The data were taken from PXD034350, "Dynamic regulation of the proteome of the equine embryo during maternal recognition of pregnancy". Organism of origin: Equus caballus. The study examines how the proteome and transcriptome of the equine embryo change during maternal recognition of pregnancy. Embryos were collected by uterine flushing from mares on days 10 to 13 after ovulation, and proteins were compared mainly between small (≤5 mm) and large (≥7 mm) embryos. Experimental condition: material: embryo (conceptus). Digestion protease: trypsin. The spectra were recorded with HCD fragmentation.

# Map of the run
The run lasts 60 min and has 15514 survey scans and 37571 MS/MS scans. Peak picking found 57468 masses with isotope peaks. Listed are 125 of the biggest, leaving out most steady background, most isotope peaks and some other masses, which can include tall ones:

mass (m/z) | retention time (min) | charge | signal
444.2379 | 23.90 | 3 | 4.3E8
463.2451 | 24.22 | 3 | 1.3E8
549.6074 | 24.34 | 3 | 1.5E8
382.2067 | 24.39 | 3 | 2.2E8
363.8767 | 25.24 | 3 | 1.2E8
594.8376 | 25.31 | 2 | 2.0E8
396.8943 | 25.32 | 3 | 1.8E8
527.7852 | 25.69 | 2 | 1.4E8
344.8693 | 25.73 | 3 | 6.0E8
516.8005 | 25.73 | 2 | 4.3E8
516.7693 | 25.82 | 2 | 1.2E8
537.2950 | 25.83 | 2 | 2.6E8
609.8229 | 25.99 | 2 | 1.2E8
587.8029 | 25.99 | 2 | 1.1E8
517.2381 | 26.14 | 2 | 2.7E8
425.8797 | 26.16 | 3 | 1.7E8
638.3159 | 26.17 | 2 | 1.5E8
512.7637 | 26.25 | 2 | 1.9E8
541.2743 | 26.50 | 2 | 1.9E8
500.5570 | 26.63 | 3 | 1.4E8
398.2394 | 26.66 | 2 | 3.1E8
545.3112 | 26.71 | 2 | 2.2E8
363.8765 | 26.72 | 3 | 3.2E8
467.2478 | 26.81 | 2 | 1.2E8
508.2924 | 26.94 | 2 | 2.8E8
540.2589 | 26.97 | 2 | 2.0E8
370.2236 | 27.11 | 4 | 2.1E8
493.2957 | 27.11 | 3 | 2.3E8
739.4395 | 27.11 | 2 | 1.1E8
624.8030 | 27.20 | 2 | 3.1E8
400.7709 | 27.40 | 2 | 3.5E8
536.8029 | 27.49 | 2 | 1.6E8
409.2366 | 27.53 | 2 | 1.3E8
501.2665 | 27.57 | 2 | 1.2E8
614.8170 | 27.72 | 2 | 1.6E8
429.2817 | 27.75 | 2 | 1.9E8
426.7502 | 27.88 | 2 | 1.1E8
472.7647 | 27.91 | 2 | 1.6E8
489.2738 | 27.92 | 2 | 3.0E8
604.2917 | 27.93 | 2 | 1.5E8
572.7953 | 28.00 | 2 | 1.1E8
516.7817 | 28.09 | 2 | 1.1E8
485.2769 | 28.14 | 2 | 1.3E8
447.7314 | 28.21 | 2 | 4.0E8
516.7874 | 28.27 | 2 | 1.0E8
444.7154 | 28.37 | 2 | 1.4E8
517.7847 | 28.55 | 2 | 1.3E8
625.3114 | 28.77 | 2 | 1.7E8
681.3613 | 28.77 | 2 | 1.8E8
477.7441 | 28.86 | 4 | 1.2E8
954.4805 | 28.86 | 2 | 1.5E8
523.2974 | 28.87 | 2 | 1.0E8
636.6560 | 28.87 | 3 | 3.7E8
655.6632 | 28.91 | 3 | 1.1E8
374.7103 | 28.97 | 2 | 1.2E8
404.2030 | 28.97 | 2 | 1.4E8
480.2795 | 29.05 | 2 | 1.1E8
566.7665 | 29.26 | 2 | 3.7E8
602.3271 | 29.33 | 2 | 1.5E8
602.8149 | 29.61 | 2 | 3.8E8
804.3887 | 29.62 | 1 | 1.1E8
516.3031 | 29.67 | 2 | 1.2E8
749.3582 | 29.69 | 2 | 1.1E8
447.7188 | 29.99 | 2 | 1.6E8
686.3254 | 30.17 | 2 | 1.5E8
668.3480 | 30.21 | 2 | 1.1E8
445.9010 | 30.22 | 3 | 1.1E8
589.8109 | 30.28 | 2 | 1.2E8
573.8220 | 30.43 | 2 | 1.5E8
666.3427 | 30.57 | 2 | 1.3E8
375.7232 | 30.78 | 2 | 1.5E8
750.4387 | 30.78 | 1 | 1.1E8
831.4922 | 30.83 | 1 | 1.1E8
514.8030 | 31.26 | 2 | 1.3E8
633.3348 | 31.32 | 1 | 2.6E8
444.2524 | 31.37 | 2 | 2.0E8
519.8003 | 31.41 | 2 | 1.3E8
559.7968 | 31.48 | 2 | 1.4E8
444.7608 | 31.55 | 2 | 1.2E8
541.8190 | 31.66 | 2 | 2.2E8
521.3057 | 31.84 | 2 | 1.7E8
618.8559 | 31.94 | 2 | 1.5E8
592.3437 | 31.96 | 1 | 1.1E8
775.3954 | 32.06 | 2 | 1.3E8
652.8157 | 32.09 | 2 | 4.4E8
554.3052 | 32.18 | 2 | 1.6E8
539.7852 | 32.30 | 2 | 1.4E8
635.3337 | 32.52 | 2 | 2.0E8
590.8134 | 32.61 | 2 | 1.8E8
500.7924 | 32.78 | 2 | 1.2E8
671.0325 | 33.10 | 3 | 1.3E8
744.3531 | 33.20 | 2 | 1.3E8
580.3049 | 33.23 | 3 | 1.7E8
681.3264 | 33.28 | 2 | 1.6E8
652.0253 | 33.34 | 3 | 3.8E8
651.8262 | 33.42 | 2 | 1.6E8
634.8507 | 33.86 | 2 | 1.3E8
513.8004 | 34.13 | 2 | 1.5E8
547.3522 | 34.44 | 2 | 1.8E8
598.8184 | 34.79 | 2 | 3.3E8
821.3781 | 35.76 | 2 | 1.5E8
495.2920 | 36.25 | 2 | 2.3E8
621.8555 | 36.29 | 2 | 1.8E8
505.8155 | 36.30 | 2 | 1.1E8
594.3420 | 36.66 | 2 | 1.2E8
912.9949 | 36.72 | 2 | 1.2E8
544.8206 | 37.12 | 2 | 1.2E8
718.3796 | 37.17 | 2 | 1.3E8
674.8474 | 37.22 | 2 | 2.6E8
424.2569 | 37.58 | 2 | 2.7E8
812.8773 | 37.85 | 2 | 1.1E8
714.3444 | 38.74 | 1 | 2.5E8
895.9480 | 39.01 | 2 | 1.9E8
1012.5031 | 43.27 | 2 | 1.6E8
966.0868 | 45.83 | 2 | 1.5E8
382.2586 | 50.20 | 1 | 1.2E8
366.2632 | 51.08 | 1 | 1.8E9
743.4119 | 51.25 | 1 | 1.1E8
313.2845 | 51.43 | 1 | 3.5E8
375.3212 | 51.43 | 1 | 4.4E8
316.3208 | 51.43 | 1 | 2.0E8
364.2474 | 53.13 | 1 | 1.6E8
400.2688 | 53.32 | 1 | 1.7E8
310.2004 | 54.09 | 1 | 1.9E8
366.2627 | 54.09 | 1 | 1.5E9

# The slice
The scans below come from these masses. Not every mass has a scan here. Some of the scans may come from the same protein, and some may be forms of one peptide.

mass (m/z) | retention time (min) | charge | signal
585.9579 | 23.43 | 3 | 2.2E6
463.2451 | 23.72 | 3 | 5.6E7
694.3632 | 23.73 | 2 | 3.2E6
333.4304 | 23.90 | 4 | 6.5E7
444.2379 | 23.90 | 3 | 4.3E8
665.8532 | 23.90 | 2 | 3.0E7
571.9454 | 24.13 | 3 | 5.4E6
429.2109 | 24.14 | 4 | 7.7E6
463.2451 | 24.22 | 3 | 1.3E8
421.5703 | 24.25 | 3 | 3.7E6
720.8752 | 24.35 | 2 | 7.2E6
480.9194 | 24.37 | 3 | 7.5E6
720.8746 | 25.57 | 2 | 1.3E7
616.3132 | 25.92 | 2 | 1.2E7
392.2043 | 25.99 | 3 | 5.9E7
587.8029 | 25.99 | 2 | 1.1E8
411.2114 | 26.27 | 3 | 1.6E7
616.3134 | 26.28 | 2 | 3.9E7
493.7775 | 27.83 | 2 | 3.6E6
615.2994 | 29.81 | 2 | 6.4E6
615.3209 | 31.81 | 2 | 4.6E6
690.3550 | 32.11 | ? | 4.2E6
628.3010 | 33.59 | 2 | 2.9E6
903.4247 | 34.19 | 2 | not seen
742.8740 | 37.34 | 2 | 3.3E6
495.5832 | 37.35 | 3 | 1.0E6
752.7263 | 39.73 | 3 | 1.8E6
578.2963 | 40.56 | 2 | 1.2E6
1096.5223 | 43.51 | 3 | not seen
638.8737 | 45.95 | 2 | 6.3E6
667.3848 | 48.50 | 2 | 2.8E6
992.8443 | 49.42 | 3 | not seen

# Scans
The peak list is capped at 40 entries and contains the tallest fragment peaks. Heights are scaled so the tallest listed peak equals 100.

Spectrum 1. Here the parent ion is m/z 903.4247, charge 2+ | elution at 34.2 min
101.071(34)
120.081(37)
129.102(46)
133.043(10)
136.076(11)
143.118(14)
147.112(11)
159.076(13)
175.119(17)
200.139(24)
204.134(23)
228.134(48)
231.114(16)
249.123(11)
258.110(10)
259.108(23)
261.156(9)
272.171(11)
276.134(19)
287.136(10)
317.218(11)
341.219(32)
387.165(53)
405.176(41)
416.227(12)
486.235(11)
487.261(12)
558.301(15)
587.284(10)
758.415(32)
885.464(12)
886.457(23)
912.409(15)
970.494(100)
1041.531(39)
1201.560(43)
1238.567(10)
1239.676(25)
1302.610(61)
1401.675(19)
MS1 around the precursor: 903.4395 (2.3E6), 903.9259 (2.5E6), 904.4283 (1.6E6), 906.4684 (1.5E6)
Candidate sequences:
  EFQVTC[Carbamidomethyl]APDSLAAGSPR | 0.99
Protein: Presequence protease, mitochondrial (PITRM1, A0A9L0SK33)
Identified fragments:
- 101.071: Q immonium
- 120.081: F immonium
- 133.043: C(cam) immonium
- 175.119: y1
- 200.139: int(QV-CO)
- 228.134: int(QV)
- 249.123: a2
- 259.108: b2-H2O
- 272.171: y2
- 276.134: int(FQ)
- 287.136: int(AAGS)
- 387.165: b3-H2O
- 405.176: b3
- 416.227: y4
- 486.235: b4-H2O
- 487.261: y5
- 558.301: y6
- 587.284: b5-H2O
- 758.415: y8
- 970.494: y10
- 1041.531: y11
- 1201.560: y12
- 1302.610: y13
- 1401.675: y14

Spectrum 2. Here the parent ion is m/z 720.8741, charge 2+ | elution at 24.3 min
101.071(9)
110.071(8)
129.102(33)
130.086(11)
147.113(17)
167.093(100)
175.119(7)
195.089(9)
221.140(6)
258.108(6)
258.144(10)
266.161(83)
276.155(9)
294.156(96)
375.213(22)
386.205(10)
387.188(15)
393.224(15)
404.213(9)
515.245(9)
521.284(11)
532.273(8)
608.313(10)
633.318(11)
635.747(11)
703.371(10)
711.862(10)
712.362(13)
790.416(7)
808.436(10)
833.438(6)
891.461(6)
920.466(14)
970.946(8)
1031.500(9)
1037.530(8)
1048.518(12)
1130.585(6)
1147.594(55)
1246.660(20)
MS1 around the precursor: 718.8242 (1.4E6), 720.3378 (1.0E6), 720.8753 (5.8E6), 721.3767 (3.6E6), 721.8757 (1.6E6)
Candidate sequences:
  H[Carbamidomethyl]VVQSLSTQQEK | 0.65
  [Carbamidomethyl]-HVVQSLSTQQEK | 0.25
Protein: ATP synthase subunit b (ATP5PB, A0A9L0TAR1)
Identified fragments (top candidate):
- 101.071: Q immonium
- 110.071: H immonium
- 129.102: y1-H2O
- 130.086: y1-NH3
- 147.113: y1
- 167.093: a1
- 258.108: int(QE)
- 258.144: y2-H2O
- 266.161: a2
- 276.155: y2
- 294.156: b2
- 375.213: b3-H2O
- 386.205: y3-H2O
- 387.188: y3-NH3
- 393.224: b3
- 404.213: y3
- 515.245: y4-NH3
- 521.284: b4
- 532.273: y4
- 608.313: b5
- 633.318: y5
- 711.862: parent-H2O++
- 712.362: parent-NH3++
- 790.416: b7-H2O
- 808.436: b7
- 833.438: y7
- 891.461: b8-H2O
- 920.466: y8
- 1031.500: y9-NH3
- 1037.530: b9
- 1048.518: y9
- 1147.594: y10
- 1246.660: y11

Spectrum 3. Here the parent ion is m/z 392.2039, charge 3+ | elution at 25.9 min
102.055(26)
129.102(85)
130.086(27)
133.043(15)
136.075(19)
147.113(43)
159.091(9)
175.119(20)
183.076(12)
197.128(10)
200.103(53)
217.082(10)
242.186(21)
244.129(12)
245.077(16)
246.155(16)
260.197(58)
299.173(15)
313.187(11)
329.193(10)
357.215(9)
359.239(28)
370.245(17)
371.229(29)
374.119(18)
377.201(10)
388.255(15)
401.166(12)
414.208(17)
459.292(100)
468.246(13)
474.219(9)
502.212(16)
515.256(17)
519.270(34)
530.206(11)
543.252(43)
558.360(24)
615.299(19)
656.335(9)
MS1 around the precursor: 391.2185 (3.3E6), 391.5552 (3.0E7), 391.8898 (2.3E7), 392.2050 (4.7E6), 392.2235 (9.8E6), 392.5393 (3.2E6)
Candidate sequences:
  RQEELC[Carbamidomethyl]LAR | 0.99
Protein: Retinol-binding protein 4 (RBP4, Q28369)
Identified fragments:
- 102.055: E immonium
- 133.043: C(cam) immonium
- 175.119: y1
- 246.155: y2
- 359.239: y3
- 414.208: b3
- 515.256: a4
- 519.270: y4
- 543.252: b4
- 656.335: b5
Probable co-eluting peptide: LKDEEVAQLK/3 at m/z 391.55, with y1 147.113, b2 242.186, y2 260.197, b3 357.215, y3 388.255, y4 459.292, y5 558.360, b5 615.299

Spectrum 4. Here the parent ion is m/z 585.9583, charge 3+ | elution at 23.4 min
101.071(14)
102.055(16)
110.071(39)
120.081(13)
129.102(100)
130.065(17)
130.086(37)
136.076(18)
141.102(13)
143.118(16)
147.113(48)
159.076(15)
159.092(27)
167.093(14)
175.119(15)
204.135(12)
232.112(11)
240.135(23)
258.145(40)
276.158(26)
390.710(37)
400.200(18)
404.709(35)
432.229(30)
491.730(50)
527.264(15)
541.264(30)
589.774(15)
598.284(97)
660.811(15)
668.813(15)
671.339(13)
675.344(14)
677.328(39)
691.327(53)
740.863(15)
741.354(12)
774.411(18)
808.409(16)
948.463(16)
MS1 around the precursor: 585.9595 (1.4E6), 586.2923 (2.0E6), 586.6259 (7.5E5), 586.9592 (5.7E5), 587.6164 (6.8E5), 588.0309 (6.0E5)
Candidate sequences: none found

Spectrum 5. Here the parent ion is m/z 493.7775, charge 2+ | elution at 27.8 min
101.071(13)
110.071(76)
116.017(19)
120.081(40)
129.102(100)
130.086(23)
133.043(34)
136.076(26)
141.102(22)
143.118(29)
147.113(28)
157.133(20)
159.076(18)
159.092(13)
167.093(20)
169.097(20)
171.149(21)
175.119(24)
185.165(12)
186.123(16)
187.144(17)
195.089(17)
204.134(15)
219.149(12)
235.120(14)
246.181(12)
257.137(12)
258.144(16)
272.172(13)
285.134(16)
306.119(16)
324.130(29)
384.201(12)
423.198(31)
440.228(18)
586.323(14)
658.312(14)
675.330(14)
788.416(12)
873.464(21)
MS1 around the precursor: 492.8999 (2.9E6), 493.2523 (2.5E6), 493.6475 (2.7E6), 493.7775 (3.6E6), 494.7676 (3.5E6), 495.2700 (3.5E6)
Candidate sequences:
  IAQLEE[Carbamidomethyl]VK | 0.15
  IAQLE[Carbamidomethyl]EVK | 0.15
  [Carbamidomethyl]-IAQLEEVK | 0.05
Protein: ATP synthase subunit b (ATP5PB, A0A9L0TAR1), if the peptide is right
Identified fragments (top candidate):
- 101.071: Q immonium
- 129.102: y1-H2O
- 130.086: y1-NH3
- 147.113: y1
- 157.133: a2
- 246.181: y2
- 873.464: y7

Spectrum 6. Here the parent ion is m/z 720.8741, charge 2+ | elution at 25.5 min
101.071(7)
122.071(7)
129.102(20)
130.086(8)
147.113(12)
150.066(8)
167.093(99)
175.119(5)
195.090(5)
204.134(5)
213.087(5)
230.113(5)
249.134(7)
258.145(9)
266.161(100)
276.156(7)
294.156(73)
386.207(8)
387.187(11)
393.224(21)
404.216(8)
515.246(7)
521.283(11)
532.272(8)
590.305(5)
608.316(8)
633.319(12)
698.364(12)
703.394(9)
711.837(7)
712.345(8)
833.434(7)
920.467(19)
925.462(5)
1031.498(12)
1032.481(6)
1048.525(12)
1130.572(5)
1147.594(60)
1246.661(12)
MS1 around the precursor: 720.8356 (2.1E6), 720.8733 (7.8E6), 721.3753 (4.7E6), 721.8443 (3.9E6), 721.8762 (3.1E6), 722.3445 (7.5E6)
Candidate sequences:
  [Carbamidomethyl]-HVVQSLSTQQEK | 0.65
  H[Carbamidomethyl]VVQSLSTQQEK | 0.25
Protein: ATP synthase subunit b (ATP5PB, A0A9L0TAR1)
Identified fragments (top candidate):
- 101.071: Q immonium
- 129.102: y1-H2O
- 130.086: y1-NH3
- 147.113: y1
- 167.093: a1
- 195.090: b1
- 230.113: int(TQ)
- 258.145: y2-H2O
- 266.161: a2
- 276.156: y2
- 294.156: b2
- 386.207: y3-H2O
- 387.187: y3-NH3
- 393.224: b3
- 404.216: y3
- 515.246: y4-NH3
- 521.283: b4
- 532.272: y4
- 590.305: b5-H2O
- 608.316: b5
- 633.319: y5
- 703.394: b6-H2O
- 833.434: y7
- 920.467: y8
- 1031.498: y9-NH3
- 1048.525: y9
- 1130.572: y10-NH3
- 1147.594: y10
- 1246.661: y11

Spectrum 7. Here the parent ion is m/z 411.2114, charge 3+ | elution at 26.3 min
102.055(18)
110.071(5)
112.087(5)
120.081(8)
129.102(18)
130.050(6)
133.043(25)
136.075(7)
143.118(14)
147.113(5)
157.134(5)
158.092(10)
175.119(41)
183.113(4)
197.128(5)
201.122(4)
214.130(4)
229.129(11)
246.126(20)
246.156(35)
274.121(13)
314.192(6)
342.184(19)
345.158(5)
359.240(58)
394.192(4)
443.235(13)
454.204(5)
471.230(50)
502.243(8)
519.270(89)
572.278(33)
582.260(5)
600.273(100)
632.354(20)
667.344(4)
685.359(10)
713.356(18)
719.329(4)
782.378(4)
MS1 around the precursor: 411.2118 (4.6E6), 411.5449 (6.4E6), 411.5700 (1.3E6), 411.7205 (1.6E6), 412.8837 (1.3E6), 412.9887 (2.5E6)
Against scan 3, this peptide measures about 57.02 Da heavier. The peaks in common include scan 3's y1, y2, y3 and y4. Moved by the same mass: that scan's b3 to 471.230, b4 to 600.273, b5 to 713.356.
Candidate sequences:
  [Carbamidomethyl]-RQEELC[Carbamidomethyl]LAR | 0.90
Protein: Retinol-binding protein 4 (RBP4, Q28369)
Identified fragments:
- 102.055: E immonium
- 112.087: R-NH3 immonium
- 133.043: C(cam) immonium
- 158.092: y1-NH3
- 175.119: y1
- 214.130: b1
- 229.129: y2-NH3
- 246.126: int(LC[Carbamidomethyl]-CO)
- 246.156: y2
- 274.121: int(LC[Carbamidomethyl])
- 314.192: a2
- 342.184: b2
- 345.158: int(C[Carbamidomethyl]LA)
- 359.240: y3
- 443.235: a3
- 454.204: b3-NH3
- 471.230: b3
- 502.243: y4-NH3
- 519.270: y4
- 572.278: a4
- 582.260: b4-H2O
- 600.273: b4
- 632.354: y5
- 685.359: a5
- 713.356: b5

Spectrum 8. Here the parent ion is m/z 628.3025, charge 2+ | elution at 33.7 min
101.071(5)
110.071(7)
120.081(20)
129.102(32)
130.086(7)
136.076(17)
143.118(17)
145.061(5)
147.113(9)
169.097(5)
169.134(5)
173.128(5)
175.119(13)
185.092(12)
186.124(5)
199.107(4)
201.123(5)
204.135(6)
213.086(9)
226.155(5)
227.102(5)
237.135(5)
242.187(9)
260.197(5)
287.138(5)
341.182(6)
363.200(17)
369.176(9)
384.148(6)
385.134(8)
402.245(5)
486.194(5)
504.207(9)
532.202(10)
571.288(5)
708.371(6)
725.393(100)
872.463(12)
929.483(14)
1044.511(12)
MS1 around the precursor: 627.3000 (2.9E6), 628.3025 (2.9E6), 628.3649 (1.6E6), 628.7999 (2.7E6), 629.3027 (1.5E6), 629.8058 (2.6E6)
Candidate sequences:
  DPNGFPPEVQR | 0.90
Protein: Retinol-binding protein 4 (RBP4, Q28369)
Identified fragments:
- 101.071: Q immonium
- 120.081: F immonium
- 175.119: y1
- 185.092: a2
- 199.107: int(PE-CO)
- 213.086: b2
- 227.102: int(PE)
- 363.200: y6++
- 384.148: b4
- 402.245: y3
- 708.371: y6-NH3
- 725.393: y6
- 872.463: y7
- 929.483: y8

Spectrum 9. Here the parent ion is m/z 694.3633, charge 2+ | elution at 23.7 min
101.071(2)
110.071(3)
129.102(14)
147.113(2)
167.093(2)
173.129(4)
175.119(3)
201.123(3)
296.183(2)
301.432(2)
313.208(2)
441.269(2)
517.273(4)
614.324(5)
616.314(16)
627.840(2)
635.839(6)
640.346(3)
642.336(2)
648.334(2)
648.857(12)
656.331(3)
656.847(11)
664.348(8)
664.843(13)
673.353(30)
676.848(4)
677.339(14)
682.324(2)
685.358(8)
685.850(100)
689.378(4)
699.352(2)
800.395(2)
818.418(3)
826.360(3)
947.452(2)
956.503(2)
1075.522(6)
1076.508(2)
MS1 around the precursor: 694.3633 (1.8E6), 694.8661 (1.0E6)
Candidate sequences: not identified

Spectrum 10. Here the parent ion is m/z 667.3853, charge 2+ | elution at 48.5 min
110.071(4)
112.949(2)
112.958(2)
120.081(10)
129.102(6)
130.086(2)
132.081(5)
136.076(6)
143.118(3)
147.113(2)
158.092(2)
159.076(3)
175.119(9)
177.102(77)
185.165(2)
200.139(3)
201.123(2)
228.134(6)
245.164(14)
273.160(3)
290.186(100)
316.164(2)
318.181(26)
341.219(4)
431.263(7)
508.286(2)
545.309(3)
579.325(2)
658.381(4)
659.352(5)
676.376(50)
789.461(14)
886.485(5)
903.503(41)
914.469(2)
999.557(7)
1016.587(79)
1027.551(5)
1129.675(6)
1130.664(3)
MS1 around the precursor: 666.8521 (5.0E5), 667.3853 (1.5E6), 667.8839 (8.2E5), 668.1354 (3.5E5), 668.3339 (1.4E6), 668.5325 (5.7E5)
Candidate sequences:
  [Carbamidomethyl]-FILNLPAFSVR | 0.85
Protein: Proteasome subunit beta (PSMB2, F6WL01)
Identified fragments:
- 120.081: F immonium
- 158.092: y1-NH3
- 175.119: y1
- 177.102: a1
- 200.139: int(LN-CO)
- 228.134: int(LN)
- 290.186: a2
- 316.164: int(PAF)
- 318.181: b2
- 341.219: int(ILN)
- 431.263: b3
- 508.286: y4
- 545.309: b4
- 579.325: y5
- 659.352: y6-NH3
- 676.376: y6
- 789.461: y7
- 886.485: y8-NH3
- 903.503: y8
- 999.557: y9-NH3
- 1016.587: y9
- 1129.675: y10

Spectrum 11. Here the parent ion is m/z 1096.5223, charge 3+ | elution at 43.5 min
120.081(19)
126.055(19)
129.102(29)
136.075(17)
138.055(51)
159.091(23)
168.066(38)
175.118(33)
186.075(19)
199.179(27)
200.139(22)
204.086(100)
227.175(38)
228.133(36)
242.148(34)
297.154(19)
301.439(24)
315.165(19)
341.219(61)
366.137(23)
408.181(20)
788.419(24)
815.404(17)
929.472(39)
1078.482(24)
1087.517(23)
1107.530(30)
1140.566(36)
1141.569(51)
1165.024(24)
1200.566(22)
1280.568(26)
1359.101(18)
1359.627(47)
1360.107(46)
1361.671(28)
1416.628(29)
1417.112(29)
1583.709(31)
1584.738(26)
Candidate sequences:
  LLNLDGTC[Carbamidomethyl]ADSYSFVFARDPN[Deamidated]GFPPEVQR isolated at M+1 | 0.90
Protein: Retinol-binding protein 4 (RBP4, Q28369)
Identified fragments:
- 120.081: F immonium
- 136.075: Y immonium
- 175.118: y1
- 199.179: a2
- 227.175: b2
- 341.219: b3
- 929.472: y8
- 1107.530: y19++
- 1141.569: y10
- 1200.566: y21++
- 1280.568: y22++
- 1359.627: y24++
- 1417.112: y25++

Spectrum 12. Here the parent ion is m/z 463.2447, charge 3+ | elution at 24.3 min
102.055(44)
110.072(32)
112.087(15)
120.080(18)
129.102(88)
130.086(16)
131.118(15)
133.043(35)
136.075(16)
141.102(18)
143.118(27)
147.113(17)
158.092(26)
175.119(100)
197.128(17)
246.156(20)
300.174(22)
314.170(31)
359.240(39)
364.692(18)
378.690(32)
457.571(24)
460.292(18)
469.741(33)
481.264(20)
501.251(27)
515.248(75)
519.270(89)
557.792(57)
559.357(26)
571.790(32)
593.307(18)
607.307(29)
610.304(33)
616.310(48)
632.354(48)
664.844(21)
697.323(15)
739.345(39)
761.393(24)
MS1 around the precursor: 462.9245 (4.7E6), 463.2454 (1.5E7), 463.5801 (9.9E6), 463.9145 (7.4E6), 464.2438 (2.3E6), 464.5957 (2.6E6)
Against scan 7, the neutral mass is about 156.10 Da heavier. Shared peaks include scan 7's y1, y2, y3, y4 and y5.
Candidate sequences:
  [Carbamidomethyl]-RRQEELC[Carbamidomethyl]LAR | 0.65
Protein: Retinol-binding protein 4 (RBP4, Q28369), if the peptide is right
Identified fragments:
- 102.055: E immonium
- 112.087: R-NH3 immonium
- 133.043: C(cam) immonium
- 158.092: y1-NH3
- 175.119: y1
- 246.156: y2
- 314.170: b4++
- 359.240: y3
- 378.690: b5++
- 457.571: parent-NH3+++
- 481.264: b3-NH3
- 515.248: b7++
- 519.270: y4
- 571.790: b8++
- 607.307: b9++
- 610.304: b4-NH3
- 632.354: y5
- 739.345: b5-NH3
- 761.393: y6

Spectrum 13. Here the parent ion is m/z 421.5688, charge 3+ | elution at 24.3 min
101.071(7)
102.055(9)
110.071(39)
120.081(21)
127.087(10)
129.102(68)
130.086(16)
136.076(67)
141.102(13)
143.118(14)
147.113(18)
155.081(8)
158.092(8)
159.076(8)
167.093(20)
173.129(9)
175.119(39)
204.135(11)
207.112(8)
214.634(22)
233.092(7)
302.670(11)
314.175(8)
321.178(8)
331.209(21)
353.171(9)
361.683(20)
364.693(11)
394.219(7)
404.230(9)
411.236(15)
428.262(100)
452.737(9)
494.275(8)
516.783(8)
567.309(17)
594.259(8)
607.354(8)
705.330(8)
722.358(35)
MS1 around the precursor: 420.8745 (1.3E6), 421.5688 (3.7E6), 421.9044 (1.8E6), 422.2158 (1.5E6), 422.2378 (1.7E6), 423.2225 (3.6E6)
Candidate sequences:
  KGHAVGD[Carbamidomethyl]IPGVR | 0.35
Protein: Small ribosomal subunit protein uS12 (RPS23, A0A9L0TKK5), if the peptide is right
Identified fragments:
- 110.071: H immonium
- 127.087: int(PG-CO)
- 155.081: int(PG)
- 158.092: y1-NH3
- 175.119: y1
- 214.634: y4++
- 331.209: y3
- 353.171: b7-NH3++
- 361.683: b7++
- 394.219: b4
- 411.236: y4-NH3
- 428.262: y4
- 705.330: b7-NH3
- 722.358: b7

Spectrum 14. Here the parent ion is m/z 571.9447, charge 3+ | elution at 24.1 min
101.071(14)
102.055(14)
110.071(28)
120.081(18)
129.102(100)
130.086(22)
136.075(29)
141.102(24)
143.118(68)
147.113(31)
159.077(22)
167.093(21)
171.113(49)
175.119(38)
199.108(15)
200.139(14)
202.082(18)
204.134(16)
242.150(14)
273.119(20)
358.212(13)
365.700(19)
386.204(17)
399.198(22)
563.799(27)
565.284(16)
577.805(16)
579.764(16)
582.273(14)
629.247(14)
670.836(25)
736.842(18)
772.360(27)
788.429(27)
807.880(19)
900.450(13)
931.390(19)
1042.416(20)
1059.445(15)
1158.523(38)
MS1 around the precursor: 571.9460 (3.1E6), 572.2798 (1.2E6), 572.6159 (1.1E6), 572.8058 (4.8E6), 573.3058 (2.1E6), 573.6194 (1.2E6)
Candidate sequences:
  VAASNIVQMK[Carbamyl]DDHDK | 0.85
Protein: Proteasome subunit beta (PSMB2, F6WL01)
Identified fragments:
- 101.071: Q immonium
- 110.071: H immonium
- 129.102: y1-H2O
- 130.086: y1-NH3
- 143.118: a2
- 147.113: y1
- 159.077: int(AS)
- 171.113: b2
- 202.082: int(SN)
- 242.150: b3
- 273.119: int(ASN)
- 386.204: int(ASNI)
- 399.198: y3
- 579.764: y9++
- 629.247: y5
- 736.842: y12++
- 772.360: y13++
- 807.880: y14++
- 931.390: y7
- 1042.416: y8-NH3
- 1059.445: y8
- 1158.523: y9

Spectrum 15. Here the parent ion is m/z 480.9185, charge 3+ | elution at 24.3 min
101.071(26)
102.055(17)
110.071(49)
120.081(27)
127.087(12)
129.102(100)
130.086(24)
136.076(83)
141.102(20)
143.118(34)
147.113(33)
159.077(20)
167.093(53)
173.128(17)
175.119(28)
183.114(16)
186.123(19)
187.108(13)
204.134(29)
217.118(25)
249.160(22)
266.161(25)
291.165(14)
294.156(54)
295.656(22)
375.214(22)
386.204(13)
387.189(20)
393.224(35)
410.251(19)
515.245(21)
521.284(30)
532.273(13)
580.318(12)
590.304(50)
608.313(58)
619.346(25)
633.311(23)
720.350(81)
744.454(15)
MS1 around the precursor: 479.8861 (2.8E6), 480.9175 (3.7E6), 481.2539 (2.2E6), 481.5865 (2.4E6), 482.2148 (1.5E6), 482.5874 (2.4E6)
Candidate sequences:
  [Carbamidomethyl]-HVVQSLSTQQEK | 0.40
  H[Carbamidomethyl]VVQSLSTQQEK | 0.30
Protein: ATP synthase subunit b (ATP5PB, A0A9L0TAR1), if the peptide is right
Identified fragments (top candidate):
- 101.071: Q immonium
- 102.055: E immonium
- 110.071: H immonium
- 129.102: y1-H2O
- 130.086: y1-NH3
- 147.113: y1
- 167.093: a1
- 266.161: a2
- 294.156: b2
- 295.656: b5-H2O++
- 375.214: b3-H2O
- 386.204: y3-H2O
- 387.189: y3-NH3
- 393.224: b3
- 515.245: y4-NH3
- 521.284: b4
- 532.273: y4
- 580.318: a5
- 590.304: b5-H2O
- 608.313: b5
- 633.311: y5
- 720.350: y6

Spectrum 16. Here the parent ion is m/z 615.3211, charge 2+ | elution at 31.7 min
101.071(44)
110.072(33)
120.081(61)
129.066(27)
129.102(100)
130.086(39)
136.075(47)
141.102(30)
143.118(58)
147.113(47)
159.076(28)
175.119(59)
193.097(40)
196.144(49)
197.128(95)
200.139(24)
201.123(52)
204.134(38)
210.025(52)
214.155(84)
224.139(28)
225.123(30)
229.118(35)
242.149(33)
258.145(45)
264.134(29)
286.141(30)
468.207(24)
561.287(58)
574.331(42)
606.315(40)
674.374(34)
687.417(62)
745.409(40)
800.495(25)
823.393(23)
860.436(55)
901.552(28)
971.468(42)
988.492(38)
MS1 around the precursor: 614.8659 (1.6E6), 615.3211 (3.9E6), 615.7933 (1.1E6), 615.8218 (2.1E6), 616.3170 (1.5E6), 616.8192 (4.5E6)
Candidate sequences:
  QIQDAID[Carbamidomethyl]LEK | 0.75
Protein: ATP synthase subunit b (ATP5PB, A0A9L0TAR1), if the peptide is right
Identified fragments:
- 101.071: a1
- 129.102: y1-H2O
- 130.086: y1-NH3
- 147.113: y1
- 214.155: a2
- 224.139: b2-H2O
- 225.123: b2-NH3
- 242.149: b2
- 258.145: y2-H2O
- 286.141: int(ID[Carbamidomethyl])
- 468.207: b4-NH3
- 561.287: y4
- 606.315: parent-H2O++
- 674.374: y5
- 745.409: y6
- 823.393: b7-H2O
- 860.436: y7
- 971.468: y8-NH3
- 988.492: y8

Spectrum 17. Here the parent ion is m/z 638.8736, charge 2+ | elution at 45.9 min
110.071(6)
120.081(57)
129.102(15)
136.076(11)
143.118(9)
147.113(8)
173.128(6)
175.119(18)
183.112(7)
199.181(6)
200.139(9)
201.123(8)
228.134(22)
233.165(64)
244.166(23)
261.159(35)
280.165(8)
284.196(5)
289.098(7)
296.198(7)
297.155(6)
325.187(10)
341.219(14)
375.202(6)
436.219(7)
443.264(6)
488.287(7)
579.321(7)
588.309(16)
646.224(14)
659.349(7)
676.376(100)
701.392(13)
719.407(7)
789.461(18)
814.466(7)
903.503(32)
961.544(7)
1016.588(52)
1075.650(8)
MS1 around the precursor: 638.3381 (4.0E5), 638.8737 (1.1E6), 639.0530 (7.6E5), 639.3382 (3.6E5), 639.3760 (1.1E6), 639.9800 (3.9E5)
Against scan 10, the neutral mass is about 57.02 Da lighter. The peaks in common include that scan's y1, y5, y6, y7, y8 and y9. Shifted by that mass: scan 10's b2 to 261.159, b4 to 488.287.
Candidate sequences:
  FILNLPAFSVR | 0.99
Protein: Proteasome subunit beta (PSMB2, F6WL01)
Identified fragments:
- 120.081: F immonium
- 175.119: y1
- 200.139: int(LN-CO)
- 228.134: int(LN)
- 233.165: a2
- 261.159: b2
- 325.187: int(NLP)
- 341.219: int(ILN)
- 488.287: b4
- 579.321: y5
- 659.349: y6-NH3
- 676.376: y6
- 789.461: y7
- 903.503: y8
- 1016.588: y9

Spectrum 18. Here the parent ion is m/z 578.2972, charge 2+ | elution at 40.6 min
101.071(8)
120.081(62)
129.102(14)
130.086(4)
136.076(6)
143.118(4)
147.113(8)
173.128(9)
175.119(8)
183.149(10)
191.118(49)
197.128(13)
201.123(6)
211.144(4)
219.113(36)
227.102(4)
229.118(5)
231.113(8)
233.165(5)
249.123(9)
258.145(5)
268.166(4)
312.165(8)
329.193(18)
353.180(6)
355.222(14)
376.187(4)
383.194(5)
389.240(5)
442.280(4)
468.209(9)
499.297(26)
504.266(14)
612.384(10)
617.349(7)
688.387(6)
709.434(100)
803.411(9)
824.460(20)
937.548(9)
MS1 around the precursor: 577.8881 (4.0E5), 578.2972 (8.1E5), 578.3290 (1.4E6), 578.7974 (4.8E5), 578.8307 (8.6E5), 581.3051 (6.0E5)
Candidate sequences:
  [Gln->pyro-Glu]-QIQDAIDLEK | 0.99
Protein: ATP synthase subunit b (ATP5PB, A0A9L0TAR1)
Identified fragments:
- 101.071: Q immonium
- 129.102: y1-H2O
- 130.086: y1-NH3
- 147.113: y1
- 197.128: a2
- 258.145: y2-H2O
- 353.180: b3
- 389.240: y3
- 468.209: b4
- 504.266: y4
- 617.349: y5
- 688.387: y6
- 803.411: y7
Probable co-eluting peptide: AFIDPLGLPGR/2 at m/z 578.33, with y1 175.119, b2 219.113, y3 329.193, y4 442.280, y5 499.297, y6 612.384, y7 709.434, y8 824.460, y9 937.548

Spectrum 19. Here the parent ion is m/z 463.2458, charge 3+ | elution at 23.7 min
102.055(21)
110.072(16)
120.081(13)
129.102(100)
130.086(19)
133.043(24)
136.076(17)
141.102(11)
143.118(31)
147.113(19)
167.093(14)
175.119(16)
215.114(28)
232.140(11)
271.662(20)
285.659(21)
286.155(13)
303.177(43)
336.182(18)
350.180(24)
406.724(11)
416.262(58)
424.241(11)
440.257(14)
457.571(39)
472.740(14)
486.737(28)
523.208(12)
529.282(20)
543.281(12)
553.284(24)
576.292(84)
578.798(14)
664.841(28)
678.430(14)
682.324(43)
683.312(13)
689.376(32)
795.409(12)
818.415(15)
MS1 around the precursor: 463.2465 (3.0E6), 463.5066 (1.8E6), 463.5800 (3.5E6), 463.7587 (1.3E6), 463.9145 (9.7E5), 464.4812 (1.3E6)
Candidate sequences: not identified

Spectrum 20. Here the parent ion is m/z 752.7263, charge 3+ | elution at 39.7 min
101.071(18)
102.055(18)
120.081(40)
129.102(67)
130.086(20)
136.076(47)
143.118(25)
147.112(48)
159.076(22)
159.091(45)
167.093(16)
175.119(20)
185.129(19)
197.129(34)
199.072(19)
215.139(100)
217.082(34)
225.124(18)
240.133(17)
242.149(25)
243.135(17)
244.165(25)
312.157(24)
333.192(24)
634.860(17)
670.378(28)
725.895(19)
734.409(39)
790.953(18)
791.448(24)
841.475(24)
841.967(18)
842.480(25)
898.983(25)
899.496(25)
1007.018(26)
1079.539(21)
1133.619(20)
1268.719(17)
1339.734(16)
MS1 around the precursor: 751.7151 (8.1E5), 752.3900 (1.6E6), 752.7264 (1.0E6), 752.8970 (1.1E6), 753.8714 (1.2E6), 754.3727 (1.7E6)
Candidate sequences:
  ELSEDTIQAAAQRPLGELWK isolated at M+1 | 0.99
Protein: Thymidylate kinase (DTYMK, A0A9L0TJ79)
Identified fragments:
- 101.071: Q immonium
- 102.055: a1
- 129.102: y1-H2O
- 130.086: y1-NH3
- 147.112: y1
- 159.091: W immonium
- 199.072: int(SE-H2O)
- 215.139: a2
- 217.082: int(SE)
- 225.124: b2-H2O
- 242.149: int(IQ)
- 243.135: b2
- 312.157: b3-H2O
- 333.192: y2
- 634.860: y11++
- 670.378: y12++
- 725.895: y13-NH3++
- 734.409: y13++
- 790.953: y14++
- 791.448: y14++ 13C
- 841.475: y15++
- 842.480: y7
- 898.983: y16++
- 1007.018: y18++
- 1268.719: y11
- 1339.734: y12

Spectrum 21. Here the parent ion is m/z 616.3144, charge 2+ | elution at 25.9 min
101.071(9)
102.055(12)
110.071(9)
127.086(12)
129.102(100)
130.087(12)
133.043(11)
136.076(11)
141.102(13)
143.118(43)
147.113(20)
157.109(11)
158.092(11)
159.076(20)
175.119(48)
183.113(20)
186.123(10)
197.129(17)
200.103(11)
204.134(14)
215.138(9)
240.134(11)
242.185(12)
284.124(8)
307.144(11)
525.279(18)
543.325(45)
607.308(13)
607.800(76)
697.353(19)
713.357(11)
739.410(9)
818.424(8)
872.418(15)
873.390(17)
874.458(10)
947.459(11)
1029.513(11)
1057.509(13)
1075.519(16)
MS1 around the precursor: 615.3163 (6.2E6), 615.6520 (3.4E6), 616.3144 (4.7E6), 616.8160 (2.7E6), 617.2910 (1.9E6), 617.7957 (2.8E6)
Candidate sequences:
  RQEE[Carbamidomethyl]LC[Carbamidomethyl]LAR | 0.70
  RQE[Carbamidomethyl]ELC[Carbamidomethyl]LAR | 0.05
Protein: Retinol-binding protein 4 (RBP4, Q28369), if the peptide is right
Identified fragments (top candidate):
- 101.071: Q immonium
- 102.055: E immonium
- 133.043: C(cam) immonium
- 157.109: y1-H2O
- 158.092: y1-NH3
- 175.119: y1
- 607.308: parent-H2O++
- 607.800: parent-NH3++
- 713.357: b5
- 818.424: y6
- 873.390: b6
- 947.459: y7
- 1029.513: a8
- 1057.509: b8
- 1075.519: y8

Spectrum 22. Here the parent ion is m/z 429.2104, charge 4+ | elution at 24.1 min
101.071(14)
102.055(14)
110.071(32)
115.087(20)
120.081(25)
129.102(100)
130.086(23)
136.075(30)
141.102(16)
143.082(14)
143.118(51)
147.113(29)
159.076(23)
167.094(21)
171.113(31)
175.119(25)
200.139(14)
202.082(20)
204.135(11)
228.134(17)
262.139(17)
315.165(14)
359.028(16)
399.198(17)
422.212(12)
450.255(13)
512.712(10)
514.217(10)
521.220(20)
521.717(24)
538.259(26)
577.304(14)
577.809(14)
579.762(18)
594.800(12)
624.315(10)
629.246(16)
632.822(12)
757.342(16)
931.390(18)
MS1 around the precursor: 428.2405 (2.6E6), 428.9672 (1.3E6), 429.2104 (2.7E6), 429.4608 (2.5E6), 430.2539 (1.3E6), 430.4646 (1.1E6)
The same neutral mass as scan 14, at another charge and at about the same time. Recurring here: that scan's b2, y1, y3, y5, y7 and y9++.
Candidate sequences:
  VAASNIVQMK[Carbamyl]DDHDK | 0.60
  [Carbamyl]-VAASNIVQMKDDHDK | 0.10
Protein: Proteasome subunit beta (PSMB2, F6WL01), if the peptide is right
Identified fragments (top candidate):
- 101.071: Q immonium
- 110.071: H immonium
- 129.102: y1-H2O
- 130.086: y1-NH3
- 143.118: a2
- 147.113: y1
- 171.113: b2
- 262.139: y2
- 315.165: int(SNI)
- 399.198: y3
- 521.220: y8-H2O++
- 521.717: y8-NH3++
- 579.762: y9++
- 629.246: y5
- 931.390: y7

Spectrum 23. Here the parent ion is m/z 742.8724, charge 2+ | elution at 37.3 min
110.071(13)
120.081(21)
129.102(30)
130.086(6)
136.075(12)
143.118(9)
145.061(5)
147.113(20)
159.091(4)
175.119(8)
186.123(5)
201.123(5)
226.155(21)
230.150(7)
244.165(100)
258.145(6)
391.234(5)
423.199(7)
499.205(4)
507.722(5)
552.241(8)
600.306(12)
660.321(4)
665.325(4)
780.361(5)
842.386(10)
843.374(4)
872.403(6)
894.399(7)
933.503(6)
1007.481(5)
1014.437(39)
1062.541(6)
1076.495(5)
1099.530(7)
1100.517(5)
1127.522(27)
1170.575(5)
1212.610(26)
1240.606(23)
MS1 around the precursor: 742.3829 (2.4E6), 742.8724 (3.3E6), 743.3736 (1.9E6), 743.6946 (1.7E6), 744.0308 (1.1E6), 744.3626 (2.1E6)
Candidate sequences:
  N[Deamidated]GIHELDNISFPK | 0.95
Protein: Proteasome subunit beta (PSMB2, F6WL01)
Identified fragments:
- 110.071: H immonium
- 120.081: F immonium
- 129.102: y1-H2O
- 130.086: y1-NH3
- 145.061: a2
- 147.113: y1
- 201.123: int(IS)
- 226.155: y2-H2O
- 244.165: y2
- 258.145: a3
- 391.234: y3
- 423.199: b4
- 552.241: b5
- 600.306: y10++
- 665.325: b6
- 894.399: b8
- 933.503: y8
- 1007.481: b9
- 1062.541: y9
- 1076.495: b10-H2O

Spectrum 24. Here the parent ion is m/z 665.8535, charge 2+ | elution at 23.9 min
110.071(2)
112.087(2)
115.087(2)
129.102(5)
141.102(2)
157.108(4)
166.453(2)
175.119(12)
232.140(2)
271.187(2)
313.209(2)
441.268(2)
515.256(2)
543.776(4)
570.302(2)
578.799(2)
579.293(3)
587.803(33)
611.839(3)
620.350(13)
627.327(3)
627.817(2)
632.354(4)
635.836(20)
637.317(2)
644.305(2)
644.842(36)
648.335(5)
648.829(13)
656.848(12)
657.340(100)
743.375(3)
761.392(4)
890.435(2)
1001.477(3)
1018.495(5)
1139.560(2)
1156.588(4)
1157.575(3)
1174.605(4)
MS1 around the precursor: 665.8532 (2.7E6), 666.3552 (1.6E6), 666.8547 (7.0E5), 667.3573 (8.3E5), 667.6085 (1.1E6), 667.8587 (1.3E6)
Compared with scan 7, this peptide measures about 99.08 Da heavier. Shared peaks include scan 7's y1 and y5. Moved by the same mass: that scan's b1 to 313.209 (b2 here), b2 to 441.268 (b3 here).
Candidate sequences:
  RRQEELC[Carbamidomethyl]LAR | 0.99
Protein: Retinol-binding protein 4 (RBP4, Q28369)
Identified fragments:
- 112.087: R-NH3 immonium
- 157.108: y1-H2O
- 175.119: y1
- 313.209: b2
- 441.268: b3
- 578.799: b9++
- 579.293: y9-NH3++
- 587.803: y9++
- 632.354: y5
- 656.848: parent-H2O++
- 657.340: parent-NH3++
- 761.392: y6
- 890.435: y7
- 1001.477: y8-NH3
- 1018.495: y8
- 1139.560: b9-NH3
- 1156.588: b9
- 1157.575: y9-NH3
- 1174.605: y9

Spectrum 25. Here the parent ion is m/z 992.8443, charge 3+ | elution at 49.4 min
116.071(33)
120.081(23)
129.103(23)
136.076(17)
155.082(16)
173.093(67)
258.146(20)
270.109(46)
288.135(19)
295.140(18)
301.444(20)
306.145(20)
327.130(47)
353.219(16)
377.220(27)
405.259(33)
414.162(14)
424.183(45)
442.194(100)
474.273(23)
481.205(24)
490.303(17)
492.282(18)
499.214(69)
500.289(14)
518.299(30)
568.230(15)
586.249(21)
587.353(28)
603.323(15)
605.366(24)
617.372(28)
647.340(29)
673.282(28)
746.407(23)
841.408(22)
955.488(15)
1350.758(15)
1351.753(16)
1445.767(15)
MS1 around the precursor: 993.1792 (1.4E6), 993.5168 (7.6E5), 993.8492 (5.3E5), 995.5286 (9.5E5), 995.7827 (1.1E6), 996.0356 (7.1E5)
Candidate sequences:
  FSAVLVEPPPLSLPGASLSAQELSSGPGDGP | 0.90
Protein: Transcription intermediary factor 1-beta (TRIM28, A0A3Q2I129)
Identified fragments:
- 116.071: y1
- 120.081: F immonium
- 155.082: y2-H2O
- 173.093: y2
- 258.146: int(SAV)
- 270.109: y3-H2O
- 288.135: b3-H2O
- 306.145: b3
- 327.130: y4-H2O
- 424.183: y5-H2O
- 442.194: y5
- 481.205: y6-H2O
- 490.303: a5
- 492.282: int(PPPLS)
- 499.214: y6
- 500.289: b5-H2O
- 518.299: b5
- 586.249: y7
- 605.366: int(PPPLSL)
- 617.372: b6
- 673.282: y8
- 746.407: b7
- 1350.758: b13
- 1351.753: b13 13C

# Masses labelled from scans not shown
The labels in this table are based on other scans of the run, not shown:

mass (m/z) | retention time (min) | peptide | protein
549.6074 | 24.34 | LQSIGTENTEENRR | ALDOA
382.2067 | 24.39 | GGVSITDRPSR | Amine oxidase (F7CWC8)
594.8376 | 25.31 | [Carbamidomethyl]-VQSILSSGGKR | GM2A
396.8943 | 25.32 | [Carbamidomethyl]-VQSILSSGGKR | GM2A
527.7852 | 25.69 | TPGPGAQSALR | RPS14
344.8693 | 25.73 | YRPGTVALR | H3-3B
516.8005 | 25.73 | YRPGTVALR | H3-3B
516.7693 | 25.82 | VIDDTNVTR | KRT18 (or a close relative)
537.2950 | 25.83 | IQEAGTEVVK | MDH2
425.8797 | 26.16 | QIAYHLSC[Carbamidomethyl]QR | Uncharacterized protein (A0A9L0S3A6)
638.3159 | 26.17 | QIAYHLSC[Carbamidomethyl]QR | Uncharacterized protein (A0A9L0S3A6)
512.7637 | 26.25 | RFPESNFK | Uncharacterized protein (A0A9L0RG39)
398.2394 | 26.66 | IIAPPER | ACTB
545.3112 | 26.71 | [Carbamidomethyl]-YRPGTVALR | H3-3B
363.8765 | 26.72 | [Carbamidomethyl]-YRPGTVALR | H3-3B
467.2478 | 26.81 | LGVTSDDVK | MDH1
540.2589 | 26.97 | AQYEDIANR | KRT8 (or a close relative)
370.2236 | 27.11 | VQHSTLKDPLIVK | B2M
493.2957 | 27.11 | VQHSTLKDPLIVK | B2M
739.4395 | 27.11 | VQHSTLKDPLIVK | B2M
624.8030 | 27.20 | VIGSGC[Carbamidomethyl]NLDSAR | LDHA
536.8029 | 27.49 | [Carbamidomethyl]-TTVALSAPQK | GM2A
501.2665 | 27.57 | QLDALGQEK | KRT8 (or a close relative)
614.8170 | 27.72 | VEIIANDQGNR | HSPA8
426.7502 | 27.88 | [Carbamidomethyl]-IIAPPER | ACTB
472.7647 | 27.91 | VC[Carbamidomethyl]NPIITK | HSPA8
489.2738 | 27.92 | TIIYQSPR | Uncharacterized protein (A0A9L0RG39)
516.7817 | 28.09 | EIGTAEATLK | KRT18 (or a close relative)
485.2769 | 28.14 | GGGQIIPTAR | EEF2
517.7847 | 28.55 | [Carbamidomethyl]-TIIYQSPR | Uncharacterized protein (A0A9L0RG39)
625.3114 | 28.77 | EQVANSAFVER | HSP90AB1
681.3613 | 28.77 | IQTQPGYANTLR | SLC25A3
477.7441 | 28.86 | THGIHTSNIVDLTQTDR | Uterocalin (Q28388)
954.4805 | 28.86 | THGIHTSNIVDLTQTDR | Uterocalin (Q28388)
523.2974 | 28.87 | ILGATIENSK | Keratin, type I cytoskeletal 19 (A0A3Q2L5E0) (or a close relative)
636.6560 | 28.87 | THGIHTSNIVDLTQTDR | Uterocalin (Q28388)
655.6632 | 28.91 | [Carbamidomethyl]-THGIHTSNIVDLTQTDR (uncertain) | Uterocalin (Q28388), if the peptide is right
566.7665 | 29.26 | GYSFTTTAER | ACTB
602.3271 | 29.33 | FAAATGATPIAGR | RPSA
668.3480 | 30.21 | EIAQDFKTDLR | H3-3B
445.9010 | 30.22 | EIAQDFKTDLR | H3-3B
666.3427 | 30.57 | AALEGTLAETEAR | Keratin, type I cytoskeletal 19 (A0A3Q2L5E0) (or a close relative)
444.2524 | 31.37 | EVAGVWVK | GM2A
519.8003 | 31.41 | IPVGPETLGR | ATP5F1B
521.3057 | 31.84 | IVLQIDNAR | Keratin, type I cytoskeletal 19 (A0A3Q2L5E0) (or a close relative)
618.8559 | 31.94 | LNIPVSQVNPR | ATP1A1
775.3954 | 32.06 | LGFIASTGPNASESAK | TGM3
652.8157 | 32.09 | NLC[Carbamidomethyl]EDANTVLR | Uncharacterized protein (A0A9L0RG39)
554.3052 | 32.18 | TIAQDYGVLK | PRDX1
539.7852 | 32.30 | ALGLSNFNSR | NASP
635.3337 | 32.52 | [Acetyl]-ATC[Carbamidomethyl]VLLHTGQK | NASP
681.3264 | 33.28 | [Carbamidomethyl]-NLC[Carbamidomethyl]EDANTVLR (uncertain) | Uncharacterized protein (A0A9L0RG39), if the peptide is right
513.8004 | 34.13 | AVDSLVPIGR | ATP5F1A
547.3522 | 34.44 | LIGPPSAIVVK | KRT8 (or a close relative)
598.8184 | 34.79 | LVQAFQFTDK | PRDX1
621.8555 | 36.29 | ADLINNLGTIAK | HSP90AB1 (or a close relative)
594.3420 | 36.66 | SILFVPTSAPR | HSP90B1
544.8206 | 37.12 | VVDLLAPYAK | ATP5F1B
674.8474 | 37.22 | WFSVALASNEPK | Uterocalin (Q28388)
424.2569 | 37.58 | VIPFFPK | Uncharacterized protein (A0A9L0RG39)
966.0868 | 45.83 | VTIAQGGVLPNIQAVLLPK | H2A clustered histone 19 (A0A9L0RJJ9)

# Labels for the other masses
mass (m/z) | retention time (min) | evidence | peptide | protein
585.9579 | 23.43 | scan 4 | unassigned | -
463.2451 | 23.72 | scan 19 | unassigned | -
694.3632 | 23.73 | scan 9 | unassigned | -
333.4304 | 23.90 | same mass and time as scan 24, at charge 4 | RRQEELC[Carbamidomethyl]LAR | RBP4
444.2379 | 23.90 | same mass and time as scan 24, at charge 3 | RRQEELC[Carbamidomethyl]LAR | RBP4
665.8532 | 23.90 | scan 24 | RRQEELC[Carbamidomethyl]LAR | RBP4
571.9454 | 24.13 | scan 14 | VAASNIVQMK[Carbamyl]DDHDK | PSMB2
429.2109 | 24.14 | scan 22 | VAASNIVQMK[Carbamyl]DDHDK (uncertain) | PSMB2, if the peptide is right
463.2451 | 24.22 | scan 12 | [Carbamidomethyl]-RRQEELC[Carbamidomethyl]LAR (uncertain) | RBP4, if the peptide is right
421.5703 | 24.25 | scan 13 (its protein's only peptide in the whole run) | KGHAVGD[Carbamidomethyl]IPGVR (only a guess) | RPS23, if the peptide is right (rests on one peptide)
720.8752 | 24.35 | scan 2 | H[Carbamidomethyl]VVQSLSTQQEK (site uncertain) | ATP5PB
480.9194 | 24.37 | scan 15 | [Carbamidomethyl]-HVVQSLSTQQEK (only a guess) | ATP5PB, if the peptide is right
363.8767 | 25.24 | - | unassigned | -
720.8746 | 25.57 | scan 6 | [Carbamidomethyl]-HVVQSLSTQQEK (site uncertain) | ATP5PB
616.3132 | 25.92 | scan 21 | RQEE[Carbamidomethyl]LC[Carbamidomethyl]LAR (uncertain) | RBP4, if the peptide is right
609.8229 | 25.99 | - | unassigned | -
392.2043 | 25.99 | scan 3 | RQEELC[Carbamidomethyl]LAR | RBP4
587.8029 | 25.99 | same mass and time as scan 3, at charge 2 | RQEELC[Carbamidomethyl]LAR | RBP4
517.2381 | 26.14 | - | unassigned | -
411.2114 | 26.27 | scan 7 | [Carbamidomethyl]-RQEELC[Carbamidomethyl]LAR | RBP4
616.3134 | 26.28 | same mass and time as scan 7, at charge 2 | [Carbamidomethyl]-RQEELC[Carbamidomethyl]LAR | RBP4
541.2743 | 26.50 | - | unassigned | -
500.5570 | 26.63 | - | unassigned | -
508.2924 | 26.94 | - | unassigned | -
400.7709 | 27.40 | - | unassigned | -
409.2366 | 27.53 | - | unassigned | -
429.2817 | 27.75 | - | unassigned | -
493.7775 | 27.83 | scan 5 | IAQLEE[Carbamidomethyl]VK (only a guess) | ATP5PB, if the peptide is right
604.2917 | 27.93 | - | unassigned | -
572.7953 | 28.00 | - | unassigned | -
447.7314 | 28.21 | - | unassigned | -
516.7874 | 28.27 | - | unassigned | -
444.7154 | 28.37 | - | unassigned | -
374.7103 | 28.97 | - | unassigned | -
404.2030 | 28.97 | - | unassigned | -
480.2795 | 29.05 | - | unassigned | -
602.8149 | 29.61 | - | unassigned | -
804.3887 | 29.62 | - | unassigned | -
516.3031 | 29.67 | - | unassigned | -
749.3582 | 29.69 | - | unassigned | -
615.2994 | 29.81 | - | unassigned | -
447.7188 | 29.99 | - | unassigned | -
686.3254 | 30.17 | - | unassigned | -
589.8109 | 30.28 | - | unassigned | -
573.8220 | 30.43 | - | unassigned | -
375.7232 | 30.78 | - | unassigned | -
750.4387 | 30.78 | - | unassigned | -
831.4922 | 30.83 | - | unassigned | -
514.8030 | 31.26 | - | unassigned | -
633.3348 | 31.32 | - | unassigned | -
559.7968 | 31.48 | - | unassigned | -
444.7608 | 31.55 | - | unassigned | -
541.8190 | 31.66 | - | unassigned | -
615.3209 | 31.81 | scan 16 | QIQDAID[Carbamidomethyl]LEK (uncertain) | ATP5PB, if the peptide is right
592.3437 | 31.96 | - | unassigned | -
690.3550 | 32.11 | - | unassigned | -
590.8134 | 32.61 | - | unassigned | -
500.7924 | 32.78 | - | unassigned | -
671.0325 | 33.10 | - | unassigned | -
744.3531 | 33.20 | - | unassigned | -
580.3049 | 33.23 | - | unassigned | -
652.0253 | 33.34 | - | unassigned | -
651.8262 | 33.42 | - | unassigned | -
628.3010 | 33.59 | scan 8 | DPNGFPPEVQR | RBP4
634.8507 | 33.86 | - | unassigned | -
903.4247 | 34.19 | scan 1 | EFQVTC[Carbamidomethyl]APDSLAAGSPR | PITRM1
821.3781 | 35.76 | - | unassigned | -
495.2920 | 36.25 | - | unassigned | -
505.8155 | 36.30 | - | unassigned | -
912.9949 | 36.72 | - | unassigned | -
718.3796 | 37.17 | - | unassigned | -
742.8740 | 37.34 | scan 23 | N[Deamidated]GIHELDNISFPK | PSMB2
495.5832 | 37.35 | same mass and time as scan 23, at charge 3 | N[Deamidated]GIHELDNISFPK | PSMB2
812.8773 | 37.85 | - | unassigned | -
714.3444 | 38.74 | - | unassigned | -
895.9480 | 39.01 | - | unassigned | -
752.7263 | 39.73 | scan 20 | ELSEDTIQAAAQRPLGELWK isolated at M+1 | DTYMK
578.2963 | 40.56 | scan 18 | [Gln->pyro-Glu]-QIQDAIDLEK | ATP5PB
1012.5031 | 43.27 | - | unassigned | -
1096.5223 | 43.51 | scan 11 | LLNLDGTC[Carbamidomethyl]ADSYSFVFARDPN[Deamidated]GFPPEVQR isolated at M+1 | RBP4
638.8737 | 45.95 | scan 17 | FILNLPAFSVR | PSMB2
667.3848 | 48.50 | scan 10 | [Carbamidomethyl]-FILNLPAFSVR | PSMB2
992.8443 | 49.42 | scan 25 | FSAVLVEPPPLSLPGASLSAQELSSGPGDGP | TRIM28
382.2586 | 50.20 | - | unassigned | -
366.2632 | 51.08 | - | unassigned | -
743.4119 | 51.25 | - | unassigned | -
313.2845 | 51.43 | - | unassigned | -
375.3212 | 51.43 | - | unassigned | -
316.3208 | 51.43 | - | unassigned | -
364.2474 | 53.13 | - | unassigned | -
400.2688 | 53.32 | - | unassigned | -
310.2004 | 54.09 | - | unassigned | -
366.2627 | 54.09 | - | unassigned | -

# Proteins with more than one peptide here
- Scans 2, 6 and 18: 2 peptides of ATP synthase subunit b (ATP5PB, A0A9L0TAR1). These scans cover residues 176-185 and 253-264 of its 287 residues. Scans 5, 15 and 16 may belong here too.
- Scans 3, 7, 8, 11 and 24: 4 peptides of Retinol-binding protein 4 (RBP4, Q28369). These scans cover residues 140-168 and 172-181 of its 201 residues. Scans 12 and 21 may belong here too.
- Scans 10, 14, 17 and 23: 3 peptides of Proteasome subunit beta (PSMB2, F6WL01). These scans cover residues 20-34, 171-181 and 186-198 of its 201 residues. Scan 22 may belong here too.